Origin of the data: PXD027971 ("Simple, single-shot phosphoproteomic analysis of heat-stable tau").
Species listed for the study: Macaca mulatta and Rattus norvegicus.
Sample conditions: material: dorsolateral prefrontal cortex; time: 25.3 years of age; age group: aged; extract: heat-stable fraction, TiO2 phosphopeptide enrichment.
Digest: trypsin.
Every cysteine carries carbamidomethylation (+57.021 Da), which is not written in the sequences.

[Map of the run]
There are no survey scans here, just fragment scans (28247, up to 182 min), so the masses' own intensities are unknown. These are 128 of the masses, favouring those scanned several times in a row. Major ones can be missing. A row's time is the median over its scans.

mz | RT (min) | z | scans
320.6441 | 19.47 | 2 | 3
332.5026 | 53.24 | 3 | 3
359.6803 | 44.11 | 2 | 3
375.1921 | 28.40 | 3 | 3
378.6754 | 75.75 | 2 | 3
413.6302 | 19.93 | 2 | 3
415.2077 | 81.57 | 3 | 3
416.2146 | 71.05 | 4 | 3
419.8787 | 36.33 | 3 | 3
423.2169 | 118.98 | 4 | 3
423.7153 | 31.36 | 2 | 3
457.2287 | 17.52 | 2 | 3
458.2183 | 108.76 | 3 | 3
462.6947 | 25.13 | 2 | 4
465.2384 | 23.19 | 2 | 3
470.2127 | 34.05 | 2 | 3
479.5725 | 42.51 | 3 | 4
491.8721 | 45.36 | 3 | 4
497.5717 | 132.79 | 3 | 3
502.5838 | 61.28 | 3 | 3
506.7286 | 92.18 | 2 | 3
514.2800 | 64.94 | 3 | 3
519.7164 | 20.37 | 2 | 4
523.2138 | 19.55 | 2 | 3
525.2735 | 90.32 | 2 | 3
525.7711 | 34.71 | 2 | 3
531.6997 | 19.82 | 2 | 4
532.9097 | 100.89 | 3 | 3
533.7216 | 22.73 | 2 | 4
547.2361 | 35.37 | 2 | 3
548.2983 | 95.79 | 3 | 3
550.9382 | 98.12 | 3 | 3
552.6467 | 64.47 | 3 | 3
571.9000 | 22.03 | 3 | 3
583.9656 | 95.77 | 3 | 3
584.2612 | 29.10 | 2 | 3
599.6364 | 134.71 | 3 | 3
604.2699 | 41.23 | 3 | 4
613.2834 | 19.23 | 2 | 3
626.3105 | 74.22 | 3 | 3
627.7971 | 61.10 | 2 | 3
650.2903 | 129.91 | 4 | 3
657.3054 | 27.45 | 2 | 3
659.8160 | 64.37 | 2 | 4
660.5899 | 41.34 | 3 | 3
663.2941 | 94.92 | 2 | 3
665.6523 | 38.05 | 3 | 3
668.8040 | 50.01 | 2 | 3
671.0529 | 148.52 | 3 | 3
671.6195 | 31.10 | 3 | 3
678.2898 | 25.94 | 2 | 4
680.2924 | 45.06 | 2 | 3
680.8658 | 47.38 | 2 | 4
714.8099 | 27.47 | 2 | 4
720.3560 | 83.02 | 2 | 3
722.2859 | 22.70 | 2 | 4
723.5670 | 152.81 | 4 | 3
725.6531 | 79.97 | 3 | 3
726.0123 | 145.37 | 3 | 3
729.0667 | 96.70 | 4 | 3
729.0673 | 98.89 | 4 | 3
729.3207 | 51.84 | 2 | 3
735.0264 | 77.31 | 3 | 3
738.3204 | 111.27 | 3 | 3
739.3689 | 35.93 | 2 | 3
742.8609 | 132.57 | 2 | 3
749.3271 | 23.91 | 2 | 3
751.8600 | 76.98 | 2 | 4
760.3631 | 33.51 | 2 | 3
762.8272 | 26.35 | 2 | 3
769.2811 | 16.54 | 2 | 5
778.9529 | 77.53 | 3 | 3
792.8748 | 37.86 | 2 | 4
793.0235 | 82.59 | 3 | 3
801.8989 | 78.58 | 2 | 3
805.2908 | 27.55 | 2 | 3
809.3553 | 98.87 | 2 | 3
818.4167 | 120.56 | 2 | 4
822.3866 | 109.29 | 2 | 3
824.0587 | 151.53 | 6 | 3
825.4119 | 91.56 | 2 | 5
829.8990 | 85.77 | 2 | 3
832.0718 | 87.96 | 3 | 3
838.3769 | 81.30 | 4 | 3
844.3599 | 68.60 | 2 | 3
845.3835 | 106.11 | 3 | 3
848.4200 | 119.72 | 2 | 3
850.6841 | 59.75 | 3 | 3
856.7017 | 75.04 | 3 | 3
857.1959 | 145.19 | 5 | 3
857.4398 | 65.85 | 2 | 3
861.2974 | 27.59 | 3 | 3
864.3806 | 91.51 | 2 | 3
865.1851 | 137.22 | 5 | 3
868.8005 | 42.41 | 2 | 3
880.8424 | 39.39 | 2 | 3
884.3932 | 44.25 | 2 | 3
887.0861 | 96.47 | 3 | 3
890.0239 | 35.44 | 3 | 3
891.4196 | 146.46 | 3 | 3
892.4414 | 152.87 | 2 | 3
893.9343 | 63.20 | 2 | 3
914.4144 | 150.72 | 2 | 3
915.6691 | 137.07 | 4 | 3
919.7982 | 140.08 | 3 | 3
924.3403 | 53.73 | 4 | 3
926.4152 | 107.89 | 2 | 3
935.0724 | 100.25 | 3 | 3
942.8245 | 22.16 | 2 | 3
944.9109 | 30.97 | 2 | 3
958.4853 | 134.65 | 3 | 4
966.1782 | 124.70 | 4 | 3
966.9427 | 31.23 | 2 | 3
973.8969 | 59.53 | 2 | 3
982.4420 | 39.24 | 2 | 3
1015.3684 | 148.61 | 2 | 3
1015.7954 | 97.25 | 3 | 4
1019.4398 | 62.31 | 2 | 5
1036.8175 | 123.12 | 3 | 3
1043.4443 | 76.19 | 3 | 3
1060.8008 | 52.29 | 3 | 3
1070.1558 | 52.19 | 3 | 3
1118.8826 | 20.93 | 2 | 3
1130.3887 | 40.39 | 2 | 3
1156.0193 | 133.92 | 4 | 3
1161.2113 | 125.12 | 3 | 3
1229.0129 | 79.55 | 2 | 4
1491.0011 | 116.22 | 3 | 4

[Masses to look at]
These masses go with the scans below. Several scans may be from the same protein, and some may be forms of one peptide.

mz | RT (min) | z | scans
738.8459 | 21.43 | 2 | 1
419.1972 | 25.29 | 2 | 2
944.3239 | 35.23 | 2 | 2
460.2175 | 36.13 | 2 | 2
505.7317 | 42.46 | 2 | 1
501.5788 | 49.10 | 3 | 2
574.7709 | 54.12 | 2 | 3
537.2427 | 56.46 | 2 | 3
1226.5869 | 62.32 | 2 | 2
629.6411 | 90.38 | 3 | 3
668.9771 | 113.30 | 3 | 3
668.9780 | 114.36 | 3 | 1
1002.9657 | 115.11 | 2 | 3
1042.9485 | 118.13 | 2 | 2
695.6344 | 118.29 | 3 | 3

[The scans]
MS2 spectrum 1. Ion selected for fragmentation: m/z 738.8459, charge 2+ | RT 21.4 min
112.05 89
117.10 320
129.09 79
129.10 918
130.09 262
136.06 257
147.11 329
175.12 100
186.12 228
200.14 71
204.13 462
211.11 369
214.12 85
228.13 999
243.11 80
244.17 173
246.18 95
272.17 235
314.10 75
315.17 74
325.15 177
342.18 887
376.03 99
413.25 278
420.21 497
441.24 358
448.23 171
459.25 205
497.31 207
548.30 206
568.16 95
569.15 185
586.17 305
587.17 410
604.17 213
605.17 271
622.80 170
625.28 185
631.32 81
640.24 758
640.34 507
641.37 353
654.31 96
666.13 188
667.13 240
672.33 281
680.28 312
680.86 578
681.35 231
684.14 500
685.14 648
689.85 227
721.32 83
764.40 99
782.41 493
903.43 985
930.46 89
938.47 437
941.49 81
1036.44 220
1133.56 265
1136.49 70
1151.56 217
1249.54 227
Assignments:
y1-H2O+	129.10
y1-NH3+	130.09
y1+	147.11
y2-H2O+	186.12
a2+	200.14
y2+	204.13
b2-NH3+	211.11
b2+	228.13
y3-H2O+	315.17
b3-NH3+	325.15
b3+	342.18
a4+	413.25
y4+	420.21
b4+	441.24
y5+	548.30
y11++	625.28
prec-H3PO4++	689.85
y7-H2O+	764.40
y7+	782.41
y9-H3PO4+	938.47
y9+	1036.44
y11+	1249.54
Best hit: VQNVSS[+79.9663]PHKSEGK [0.95]
Protein: Erythrocyte membrane protein band 4.1 like 4B (EPB41L4B, A0A5F8A6M0)

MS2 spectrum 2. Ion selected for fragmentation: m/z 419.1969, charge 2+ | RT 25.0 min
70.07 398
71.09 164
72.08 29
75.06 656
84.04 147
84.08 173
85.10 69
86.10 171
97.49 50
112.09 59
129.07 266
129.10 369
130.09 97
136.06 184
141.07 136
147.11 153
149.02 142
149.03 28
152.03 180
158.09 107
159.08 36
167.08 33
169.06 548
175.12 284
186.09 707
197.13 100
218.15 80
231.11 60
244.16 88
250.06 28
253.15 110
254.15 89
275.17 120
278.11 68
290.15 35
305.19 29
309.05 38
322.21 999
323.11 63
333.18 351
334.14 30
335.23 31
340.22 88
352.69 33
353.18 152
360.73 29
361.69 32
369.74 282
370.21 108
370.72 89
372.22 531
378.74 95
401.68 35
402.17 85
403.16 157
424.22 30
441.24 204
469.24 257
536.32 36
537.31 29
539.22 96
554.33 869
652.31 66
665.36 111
Assignments:
immonium P	70.07
immonium Q-NH3	84.04
immonium K-NH3	84.08
immonium L/I	86.10
y1-H2O+	129.10
y1-NH3+	130.09
y1+	147.11
a2+	158.09
b2-NH3+	169.06
b2+	186.09
y2+	218.15
y3+	275.17
prec-H3PO4++	370.21
y4+	372.22
y5-H3PO4+	441.24
y5+	539.22
y6-H3PO4+	554.33
y6+	652.31
Best hit: GQLS[+79.9663]PGAK [0.99]
Protein: Erythrocyte membrane protein band 4.1 like 4B (EPB41L4B, A0A5F8A6M0)

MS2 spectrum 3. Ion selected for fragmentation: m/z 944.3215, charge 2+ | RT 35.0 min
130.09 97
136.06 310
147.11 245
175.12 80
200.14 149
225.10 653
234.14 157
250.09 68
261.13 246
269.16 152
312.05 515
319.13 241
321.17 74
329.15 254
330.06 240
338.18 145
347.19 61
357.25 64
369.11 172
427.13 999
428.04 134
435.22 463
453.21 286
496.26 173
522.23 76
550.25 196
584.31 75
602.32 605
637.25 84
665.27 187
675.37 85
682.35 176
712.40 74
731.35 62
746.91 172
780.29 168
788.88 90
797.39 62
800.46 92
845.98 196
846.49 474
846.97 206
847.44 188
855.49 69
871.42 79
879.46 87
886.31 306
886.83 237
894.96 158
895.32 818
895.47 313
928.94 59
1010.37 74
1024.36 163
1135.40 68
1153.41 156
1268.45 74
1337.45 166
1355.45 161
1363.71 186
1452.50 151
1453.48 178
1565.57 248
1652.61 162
Assignments:
y1-NH3+	130.09
y1+	147.11
b2+	225.10
y2+	234.14
y3+	321.17
b3+	338.18
y5+	435.22
b4+	453.21
b5-H3PO4+	522.23
y6+	550.25
b6-H3PO4+	637.25
y7+	665.27
y8+	780.29
y9+	895.32
b9-H3PO4+	1010.37
y10+	1024.36
y11-H2O+	1135.40
y11+	1153.41
y12+	1268.45
y13-H3PO4+	1337.45
b12-H3PO4+	1355.45
y14-H3PO4+	1452.50
y15-H3PO4+	1565.57
y16-H3PO4+	1652.61
Best hit: HSLDS[+79.9663]DEEDDDDGGSSK [0.99]
Protein: CD2 antigen cytoplasmic tail-binding protein 2 (CD2BP2, H9Z4B4)

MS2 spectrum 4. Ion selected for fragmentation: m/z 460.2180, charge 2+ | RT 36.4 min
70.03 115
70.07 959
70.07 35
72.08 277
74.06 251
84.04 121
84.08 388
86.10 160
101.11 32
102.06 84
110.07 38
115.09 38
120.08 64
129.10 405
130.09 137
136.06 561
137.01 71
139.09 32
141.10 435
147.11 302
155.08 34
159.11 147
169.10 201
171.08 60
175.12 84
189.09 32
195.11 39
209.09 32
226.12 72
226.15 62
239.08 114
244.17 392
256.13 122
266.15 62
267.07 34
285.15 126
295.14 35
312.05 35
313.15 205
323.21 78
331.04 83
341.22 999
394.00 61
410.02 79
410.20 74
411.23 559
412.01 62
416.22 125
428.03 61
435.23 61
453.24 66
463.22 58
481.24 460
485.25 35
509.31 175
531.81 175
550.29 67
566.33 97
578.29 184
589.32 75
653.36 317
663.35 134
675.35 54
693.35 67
Assignments:
immonium P	70.07
immonium V	72.08
immonium K-NH3	84.08
immonium K	101.11
y1-H2O+	129.10
y1-NH3+	130.09
y1+	147.11
int GP	155.08
b2-H3PO4+	169.10
int PP	195.11
int GPA	226.12
y2-H2O+	226.15
a2+	239.08
y2+	244.17
b3-H3PO4+	256.13
int PAP	266.15
b2+	267.07
b4-H3PO4+	313.15
y3-H2O+	323.21
y3+	341.22
b5-H3PO4+	410.20
prec-H3PO4++	411.23
b6-H3PO4+	481.24
y5+	509.31
y6+	566.33
b7-H3PO4+	578.29
y7+	653.36
b8-H3PO4+	675.35
Best hit: S[+79.9663]VSGPAPPK [0.99]
Protein: Synapsin-1 (SYN1, H9EU66)

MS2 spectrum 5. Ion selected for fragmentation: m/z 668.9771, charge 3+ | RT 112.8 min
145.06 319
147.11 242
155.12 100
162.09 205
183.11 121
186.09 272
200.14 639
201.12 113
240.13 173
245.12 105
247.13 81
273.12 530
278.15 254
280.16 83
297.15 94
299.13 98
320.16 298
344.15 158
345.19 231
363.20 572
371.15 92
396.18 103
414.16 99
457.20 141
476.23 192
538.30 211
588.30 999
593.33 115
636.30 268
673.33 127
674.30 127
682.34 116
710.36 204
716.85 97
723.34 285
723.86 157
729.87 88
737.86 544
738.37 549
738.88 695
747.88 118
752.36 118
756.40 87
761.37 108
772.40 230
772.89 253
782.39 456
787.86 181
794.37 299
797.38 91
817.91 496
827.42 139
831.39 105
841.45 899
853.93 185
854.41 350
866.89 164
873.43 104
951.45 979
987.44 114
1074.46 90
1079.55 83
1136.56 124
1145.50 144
Assignments:
b2+	145.06
a3+	245.12
y2+	247.13
b3+	273.12
b4+	344.15
b5-NH3+	414.16
int PPFD	457.20
y5+	588.30
int PRPPFD	710.36
y13-H3PO4++	738.88
y14-H3PO4++	782.39
y13++	787.86
y15-H3PO4++	817.91
y14++	831.39
y7+	841.45
y15++	866.89
y10-H3PO4+	1136.56
Best hit: SGQASPSRPES[+79.9663]PRPPFDL [0.85] or SGQASPS[+79.9663]RPESPRPPFDL [0.05]
Protein: Dynamin-1 (Dnm1, P21575, Rattus norvegicus)

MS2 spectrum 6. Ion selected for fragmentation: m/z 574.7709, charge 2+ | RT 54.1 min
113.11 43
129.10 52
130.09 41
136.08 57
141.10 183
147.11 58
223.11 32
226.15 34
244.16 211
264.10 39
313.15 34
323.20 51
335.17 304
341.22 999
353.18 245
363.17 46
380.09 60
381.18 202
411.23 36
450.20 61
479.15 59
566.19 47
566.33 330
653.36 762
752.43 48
Compared with scan 4, this peptide measures about 229.11 Da heavier. Shared peaks include that scan's y1+, y2+, y3+, y6+ and y7+.
Assignments:
y1-H2O+	129.10
y1-NH3+	130.09
y1+	147.11
y2-H2O+	226.15
y2+	244.16
int SGPA	313.15
y3-H2O+	323.20
y3+	341.22
b3-NH3+	380.09
y9-H3PO4++	411.23
b4-NH3+	479.15
b5-NH3+	566.19
y6+	566.33
y7+	653.36
y8+	752.43
Best hit: QTS[+79.9663]VSGPAPPK [0.55] or QT[+79.9663]SVSGPAPPK [0.40]
Protein: Synapsin-1 (SYN1, H9EU66)

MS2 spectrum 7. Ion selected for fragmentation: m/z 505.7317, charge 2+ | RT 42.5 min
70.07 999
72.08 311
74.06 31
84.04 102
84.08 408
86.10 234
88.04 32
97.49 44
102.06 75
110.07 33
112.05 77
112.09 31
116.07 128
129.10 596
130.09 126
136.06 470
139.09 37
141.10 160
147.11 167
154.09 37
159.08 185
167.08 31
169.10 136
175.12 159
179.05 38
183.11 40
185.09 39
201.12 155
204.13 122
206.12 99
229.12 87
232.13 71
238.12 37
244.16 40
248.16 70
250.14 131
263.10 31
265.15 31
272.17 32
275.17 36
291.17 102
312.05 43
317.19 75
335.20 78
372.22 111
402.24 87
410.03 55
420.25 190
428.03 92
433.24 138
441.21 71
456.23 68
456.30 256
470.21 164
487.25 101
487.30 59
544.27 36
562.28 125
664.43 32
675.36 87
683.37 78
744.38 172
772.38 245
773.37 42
Assignments:
immonium P	70.07
immonium T	74.06
immonium E-H2O	84.04
immonium K-NH3	84.08
immonium L/I	86.10
immonium E	102.06
y1-H2O+	129.10
y1-NH3+	130.09
a2+	141.10
y1+	147.11
b2+	169.10
y2+	204.13
b3-H3PO4+	238.12
y3+	275.17
y5+	433.24
y9++	470.21
y6-H2O+	544.27
y6+	562.28
y7+	675.36
y8-H3PO4+	744.38
Best hit: APS[+79.9663]LEGTAGK [0.99]
Protein: Disks large-associated protein 4 isoform a (DLGAP4, F7GF78)

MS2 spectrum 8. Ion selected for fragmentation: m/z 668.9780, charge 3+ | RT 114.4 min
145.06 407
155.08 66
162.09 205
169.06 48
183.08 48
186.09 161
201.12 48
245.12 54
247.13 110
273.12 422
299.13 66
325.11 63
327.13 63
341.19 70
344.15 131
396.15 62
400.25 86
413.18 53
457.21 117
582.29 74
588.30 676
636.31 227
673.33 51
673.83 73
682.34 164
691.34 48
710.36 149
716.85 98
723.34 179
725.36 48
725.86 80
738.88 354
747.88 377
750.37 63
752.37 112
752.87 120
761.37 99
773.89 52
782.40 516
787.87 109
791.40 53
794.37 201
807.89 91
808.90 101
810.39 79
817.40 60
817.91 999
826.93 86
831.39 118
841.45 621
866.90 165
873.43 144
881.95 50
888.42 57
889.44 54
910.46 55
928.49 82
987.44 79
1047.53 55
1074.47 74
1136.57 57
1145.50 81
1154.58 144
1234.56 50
Assignments:
b2+	145.06
int GQ	186.09
a3+	245.12
y2+	247.13
b3+	273.12
b4-NH3+	327.13
int SPR	341.19
b4+	344.15
b5-H2O+	413.18
int PPFD	457.21
y5+	588.30
int PRPPFD	710.36
y13-H3PO4++	738.88
y14-H3PO4++	782.40
y13++	787.87
y15-H3PO4++	817.91
y14++	831.39
y7+	841.45
y15++	866.90
y16-H3PO4++	881.95
b17-H3PO4++	888.42
y8+	928.49
y10-H2O+	1136.57
y10+	1154.58
Best hit: SGQASPS[+79.9663]RPESPRPPFDL [0.50] or SGQAS[+79.9663]PSRPESPRPPFDL [0.30] or SGQASPSRPES[+79.9663]PRPPFDL [0.20]
Protein: Dynamin-1 (Dnm1, P21575, Rattus norvegicus)

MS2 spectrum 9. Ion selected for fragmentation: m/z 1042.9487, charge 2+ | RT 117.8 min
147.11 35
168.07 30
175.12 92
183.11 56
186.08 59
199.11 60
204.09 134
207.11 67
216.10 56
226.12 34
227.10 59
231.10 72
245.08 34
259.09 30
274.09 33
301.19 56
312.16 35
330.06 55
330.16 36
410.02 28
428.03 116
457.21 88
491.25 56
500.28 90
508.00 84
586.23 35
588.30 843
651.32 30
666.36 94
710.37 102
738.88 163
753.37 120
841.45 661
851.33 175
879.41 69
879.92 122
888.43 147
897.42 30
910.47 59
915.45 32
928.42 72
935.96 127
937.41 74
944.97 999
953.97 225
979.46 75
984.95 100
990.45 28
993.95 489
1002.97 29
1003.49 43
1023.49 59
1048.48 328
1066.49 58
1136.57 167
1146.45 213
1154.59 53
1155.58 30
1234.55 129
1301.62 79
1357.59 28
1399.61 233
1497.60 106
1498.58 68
Assignments:
int PE-CO	199.11
int PE	227.10
int PPFD	457.21
y4+	491.25
y5+	588.30
y13-H3PO4++	738.88
b8-H3PO4+	753.37
y7+	841.45
b8+	851.33
y8-H3PO4+	910.47
b17-H3PO4++	928.42
b10-H3PO4+	979.46
y8-H2O+	990.45
prec-H3PO4++	993.95
y10-H3PO4+	1136.57
b11-H3PO4+	1146.45
y10+	1234.55
b13-H3PO4+	1399.61
b13+	1497.60
Best hit: SGQAS[+79.9663]PSRPES[+79.9663]PRPPFDL [0.50] or S[+79.9663]GQASPSRPES[+79.9663]PRPPFDL [0.40]
Protein: Dynamin-1 (Dnm1, P21575, Rattus norvegicus)

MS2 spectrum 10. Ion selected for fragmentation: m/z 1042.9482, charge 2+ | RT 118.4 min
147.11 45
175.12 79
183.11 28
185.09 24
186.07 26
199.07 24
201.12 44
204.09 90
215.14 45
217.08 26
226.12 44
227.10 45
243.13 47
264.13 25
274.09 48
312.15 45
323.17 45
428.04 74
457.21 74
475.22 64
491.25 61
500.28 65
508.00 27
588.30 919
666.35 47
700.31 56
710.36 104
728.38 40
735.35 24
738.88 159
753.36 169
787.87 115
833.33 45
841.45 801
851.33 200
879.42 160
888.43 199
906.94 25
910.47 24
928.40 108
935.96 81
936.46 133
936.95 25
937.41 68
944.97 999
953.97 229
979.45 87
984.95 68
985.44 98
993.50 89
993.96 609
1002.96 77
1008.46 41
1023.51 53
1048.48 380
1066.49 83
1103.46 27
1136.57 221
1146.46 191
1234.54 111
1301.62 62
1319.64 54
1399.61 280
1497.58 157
Relative to scan 5, the neutral mass is about 79.97 Da heavier. Recurring here: that scan's y5+, y7+ and y13++.
Assignments:
int PS	185.09
int PE	227.10
int PPFD	457.21
y4+	491.25
y5+	588.30
b13-H3PO4++	700.31
int PRPPFD	710.36
y13-H3PO4++	738.88
b8-H3PO4+	753.36
y13++	787.87
b8-H2O+	833.33
y7+	841.45
b8+	851.33
y8-H3PO4+	910.47
b17-H3PO4++	928.40
b10-H3PO4+	979.45
prec-H3PO4++	993.96
y8+	1008.46
y10-H3PO4+	1136.57
b11-H3PO4+	1146.46
y10+	1234.54
b13-H3PO4+	1399.61
b13+	1497.58
Best hit: SGQAS[+79.9663]PSRPES[+79.9663]PRPPFDL [0.65] or S[+79.9663]GQASPSRPES[+79.9663]PRPPFDL [0.25]
Protein: Dynamin-1 (Dnm1, P21575, Rattus norvegicus)

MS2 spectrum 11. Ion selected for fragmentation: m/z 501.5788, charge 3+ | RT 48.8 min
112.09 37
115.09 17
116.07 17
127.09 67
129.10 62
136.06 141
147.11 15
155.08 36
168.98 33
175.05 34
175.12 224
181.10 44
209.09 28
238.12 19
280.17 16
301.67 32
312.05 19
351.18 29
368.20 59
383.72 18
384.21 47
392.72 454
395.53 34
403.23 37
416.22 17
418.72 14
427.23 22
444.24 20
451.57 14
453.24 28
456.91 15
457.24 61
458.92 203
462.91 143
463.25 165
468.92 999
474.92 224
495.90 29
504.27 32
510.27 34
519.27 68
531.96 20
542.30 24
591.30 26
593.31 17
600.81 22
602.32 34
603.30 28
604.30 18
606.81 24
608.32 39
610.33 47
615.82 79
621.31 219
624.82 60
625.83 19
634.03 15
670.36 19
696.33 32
Assignments:
immonium R-NH3	112.09
a2+	127.09
b2+	155.08
y1+	175.12
y4++	280.17
b4-NH3+	351.18
b4+	368.20
y6-H2O++	383.72
y6-NH3++	384.21
y6++	392.72
y3+	403.23
y7-H3PO4++	427.23
prec-H3PO4+++	468.92
prec-NH3+++	495.90
y9-H3PO4++	519.27
y4-NH3+	542.30
int PQRLD	610.33
b12-H3PO4++	615.82
b7-H3PO4+	621.31
y11-H3PO4++	625.83
y5-NH3+	670.36
Best hit: GPGRPSS[+79.9663]PQRLDR [0.95]
Protein: CD2 antigen cytoplasmic tail-binding protein 2 (CD2BP2, H9Z4B4)

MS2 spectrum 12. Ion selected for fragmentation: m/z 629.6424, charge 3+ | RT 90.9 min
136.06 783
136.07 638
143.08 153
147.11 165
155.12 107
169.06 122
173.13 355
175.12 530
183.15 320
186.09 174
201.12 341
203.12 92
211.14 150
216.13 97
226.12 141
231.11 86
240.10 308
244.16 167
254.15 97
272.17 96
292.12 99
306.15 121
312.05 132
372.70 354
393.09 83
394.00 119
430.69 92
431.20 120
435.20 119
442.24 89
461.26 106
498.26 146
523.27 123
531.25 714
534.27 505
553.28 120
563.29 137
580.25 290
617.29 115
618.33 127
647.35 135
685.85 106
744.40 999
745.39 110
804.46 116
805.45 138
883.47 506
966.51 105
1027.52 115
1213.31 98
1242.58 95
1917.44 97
Assignments:
immonium Y	136.07
b2+	143.08
y1+	175.12
y2+	306.15
y6++	372.70
y3+	435.20
b10-H3PO4++	523.27
y4+	534.27
y5+	647.35
y12-H3PO4++	685.85
y6+	744.40
Best hit: AAYLKDGS[+79.9663]KEPIVEMR [0.99]
Protein: Neural cell adhesion molecule 2 (NCAM2, A0A5F7ZYZ2)

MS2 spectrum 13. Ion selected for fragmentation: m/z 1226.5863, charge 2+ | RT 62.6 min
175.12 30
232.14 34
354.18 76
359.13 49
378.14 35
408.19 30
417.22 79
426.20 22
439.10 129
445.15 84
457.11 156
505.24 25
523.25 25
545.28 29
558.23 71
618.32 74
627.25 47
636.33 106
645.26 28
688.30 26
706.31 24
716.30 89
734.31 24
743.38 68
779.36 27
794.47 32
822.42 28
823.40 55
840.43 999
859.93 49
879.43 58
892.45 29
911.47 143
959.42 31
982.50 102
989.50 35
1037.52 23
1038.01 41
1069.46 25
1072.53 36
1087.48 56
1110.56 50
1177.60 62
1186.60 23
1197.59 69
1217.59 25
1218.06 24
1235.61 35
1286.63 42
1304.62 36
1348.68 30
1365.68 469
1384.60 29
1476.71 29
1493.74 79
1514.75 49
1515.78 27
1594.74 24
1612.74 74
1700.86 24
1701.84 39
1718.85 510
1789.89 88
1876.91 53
Assignments:
y1+	175.12
y2+	232.14
int PQQ	354.18
b3+	378.14
y4+	417.22
y5+	545.28
b5-H2O+	558.23
b7-H3PO4+	636.33
b6-H2O+	645.26
a7+	706.31
b7-H2O+	716.30
b7+	734.31
y7+	743.38
y8-H2O+	822.42
y8-NH3+	823.40
y8+	840.43
y17++	859.93
y9+	911.47
b9+	959.42
y10+	982.50
y21++	1038.01
b10-H2O+	1069.46
y22-H3PO4++	1072.53
b10+	1087.48
y11+	1110.56
prec-H3PO4++	1177.60
y12+	1197.59
prec-NH3++	1218.06
y14+	1365.68
y15-NH3+	1476.71
y15+	1493.74
b16-H3PO4+	1514.75
b16-H2O+	1594.74
b16+	1612.74
y17-NH3+	1701.84
y17+	1718.85
y18+	1789.89
y19+	1876.91
Best hit: LPS[+79.9663]PTSAPQQPASQAAPPTQGQGR [0.99]
Protein: Synapsin-1 (SYN1, H9EU66)

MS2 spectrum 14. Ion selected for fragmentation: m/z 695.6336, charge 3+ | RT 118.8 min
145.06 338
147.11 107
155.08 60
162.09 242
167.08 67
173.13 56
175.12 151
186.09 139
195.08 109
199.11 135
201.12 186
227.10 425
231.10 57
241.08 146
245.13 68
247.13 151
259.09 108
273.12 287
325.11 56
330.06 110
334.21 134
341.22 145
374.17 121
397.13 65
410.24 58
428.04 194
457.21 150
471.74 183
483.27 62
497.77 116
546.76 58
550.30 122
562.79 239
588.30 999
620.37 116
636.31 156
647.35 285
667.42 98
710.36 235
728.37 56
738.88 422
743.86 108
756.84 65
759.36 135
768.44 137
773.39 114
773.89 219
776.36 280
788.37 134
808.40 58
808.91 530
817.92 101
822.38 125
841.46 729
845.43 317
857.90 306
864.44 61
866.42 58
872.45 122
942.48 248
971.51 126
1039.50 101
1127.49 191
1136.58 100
Compared with scan 5, the neutral mass is about 79.97 Da heavier. Recurring here: scan 5's b2+, b3+, y2+, y5+ and y7+.
Assignments:
b2+	145.06
a3+	245.13
y2+	247.13
b3+	273.12
int PPFD	457.21
y5+	588.30
int PRPPFD	710.36
y13-H3PO4++	738.88
y14-H3PO4++	822.38
y7+	841.46
y15-H3PO4++	857.90
y10-H3PO4+	1136.58
Best hit: SGQAS[+79.9663]PSRPES[+79.9663]PRPPFDL [0.90] or SGQAS[+79.9663]PS[+79.9663]RPESPRPPFDL [0.05]
Protein: Dynamin-1 (Dnm1, P21575, Rattus norvegicus)

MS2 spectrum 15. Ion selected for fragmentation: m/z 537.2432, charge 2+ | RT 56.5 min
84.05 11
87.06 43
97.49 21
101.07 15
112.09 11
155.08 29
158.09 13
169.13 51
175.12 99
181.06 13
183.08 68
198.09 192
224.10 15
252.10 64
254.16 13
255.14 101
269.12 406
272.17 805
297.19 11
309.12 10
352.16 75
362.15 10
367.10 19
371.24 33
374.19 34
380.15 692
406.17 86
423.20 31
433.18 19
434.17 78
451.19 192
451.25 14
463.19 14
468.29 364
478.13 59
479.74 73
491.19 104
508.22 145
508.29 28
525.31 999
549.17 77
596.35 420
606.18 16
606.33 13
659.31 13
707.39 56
Assignments:
a1+	84.05
immonium Q	101.07
immonium R-NH3	112.09
a2+	155.08
y1-NH3+	158.09
y1+	175.12
b2+	183.08
b3-H3PO4+	252.10
y2-H2O+	254.16
y2-NH3+	255.14
y2+	272.17
int AS[+79.9663]Q	367.10
y3+	371.24
b4-H3PO4+	380.15
b5-H3PO4+	451.19
y4+	468.29
b4+	478.13
b6-H3PO4+	508.22
y5-NH3+	508.29
y5+	525.31
b5+	549.17
y6+	596.35
b6+	606.18
y7-NH3+	707.39
Best hit: [-17.0265]-QAS[+79.9663]QAGPVPR [0.99]
Protein: Synapsin-1 (SYN1, H9EU66)

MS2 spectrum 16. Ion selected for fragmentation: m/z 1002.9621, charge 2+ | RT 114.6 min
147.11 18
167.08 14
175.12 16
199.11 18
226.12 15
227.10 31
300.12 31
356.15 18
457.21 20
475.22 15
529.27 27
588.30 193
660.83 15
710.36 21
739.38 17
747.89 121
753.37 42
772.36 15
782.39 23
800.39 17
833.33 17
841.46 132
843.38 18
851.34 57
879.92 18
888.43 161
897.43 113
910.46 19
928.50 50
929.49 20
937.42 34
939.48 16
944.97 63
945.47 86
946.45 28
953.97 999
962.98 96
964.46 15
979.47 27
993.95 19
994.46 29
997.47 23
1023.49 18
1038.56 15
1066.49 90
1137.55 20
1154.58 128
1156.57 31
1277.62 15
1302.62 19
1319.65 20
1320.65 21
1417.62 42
Assignments:
int PE-CO	199.11
int PE	227.10
int PPFD	457.21
y9++	529.27
y5+	588.30
int PRPPFD	710.36
y13-NH3++	739.38
y13++	747.89
b8-H3PO4+	753.37
y14-H3PO4++	782.39
b8-H2O+	833.33
y7+	841.46
b8+	851.34
b16++	879.92
b17-H3PO4++	888.43
y8+	928.50
b17++	937.42
prec-H3PO4++	953.97
b10-H3PO4+	979.47
prec-H2O++	993.95
prec-NH3++	994.46
b11-H3PO4+	1066.49
y10-NH3+	1137.55
y10+	1154.58
b13-H3PO4+	1319.65
b13-H3PO4+ iso1	1320.65
b13+	1417.62
Best hit: SGQAS[+79.9663]PSRPESPRPPFDL [0.98]
Protein: Dynamin-1 (Dnm1, P21575, Rattus norvegicus)

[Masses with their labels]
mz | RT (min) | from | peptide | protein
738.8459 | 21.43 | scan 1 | VQNVSS[+79.9663]PHKSEGK | EPB41L4B
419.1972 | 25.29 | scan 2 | GQLS[+79.9663]PGAK | EPB41L4B
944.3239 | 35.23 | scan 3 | HSLDS[+79.9663]DEEDDDDGGSSK | CD2BP2
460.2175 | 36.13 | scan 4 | S[+79.9663]VSGPAPPK | SYN1
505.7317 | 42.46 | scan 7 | APS[+79.9663]LEGTAGK | DLGAP4
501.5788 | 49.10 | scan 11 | GPGRPSS[+79.9663]PQRLDR | CD2BP2
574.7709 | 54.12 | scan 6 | QTS[+79.9663]VSGPAPPK (site uncertain) | SYN1
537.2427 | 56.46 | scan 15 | [-17.0265]-QAS[+79.9663]QAGPVPR | SYN1
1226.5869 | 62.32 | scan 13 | LPS[+79.9663]PTSAPQQPASQAAPPTQGQGR | SYN1
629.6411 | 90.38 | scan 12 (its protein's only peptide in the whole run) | AAYLKDGS[+79.9663]KEPIVEMR | NCAM2 (rests on one peptide)
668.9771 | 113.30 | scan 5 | SGQASPSRPES[+79.9663]PRPPFDL (site uncertain) | Dnm1
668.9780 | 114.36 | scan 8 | SGQASPS[+79.9663]RPESPRPPFDL (site uncertain) | Dnm1
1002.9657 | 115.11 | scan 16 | SGQAS[+79.9663]PSRPESPRPPFDL | Dnm1
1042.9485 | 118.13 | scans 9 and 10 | SGQAS[+79.9663]PSRPES[+79.9663]PRPPFDL (site uncertain) | Dnm1
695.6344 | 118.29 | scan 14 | SGQAS[+79.9663]PSRPES[+79.9663]PRPPFDL (site uncertain) | Dnm1

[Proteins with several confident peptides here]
- Scans 1 and 2: 2 peptides of Erythrocyte membrane protein band 4.1 like 4B (EPB41L4B, A0A5F8A6M0). These scans cover residues 726-746 of its 909 residues.
- Scans 3 and 11: 2 peptides of CD2 antigen cytoplasmic tail-binding protein 2 (CD2BP2, H9Z4B4). These scans cover residues 45-61 and 189-201 of its 341 residues.
- Scans 4, 6, 13 and 15: 4 peptides of Synapsin-1 (SYN1, H9EU66). These scans cover residues 508-531, 566-576 and 603-612 of its 705 residues.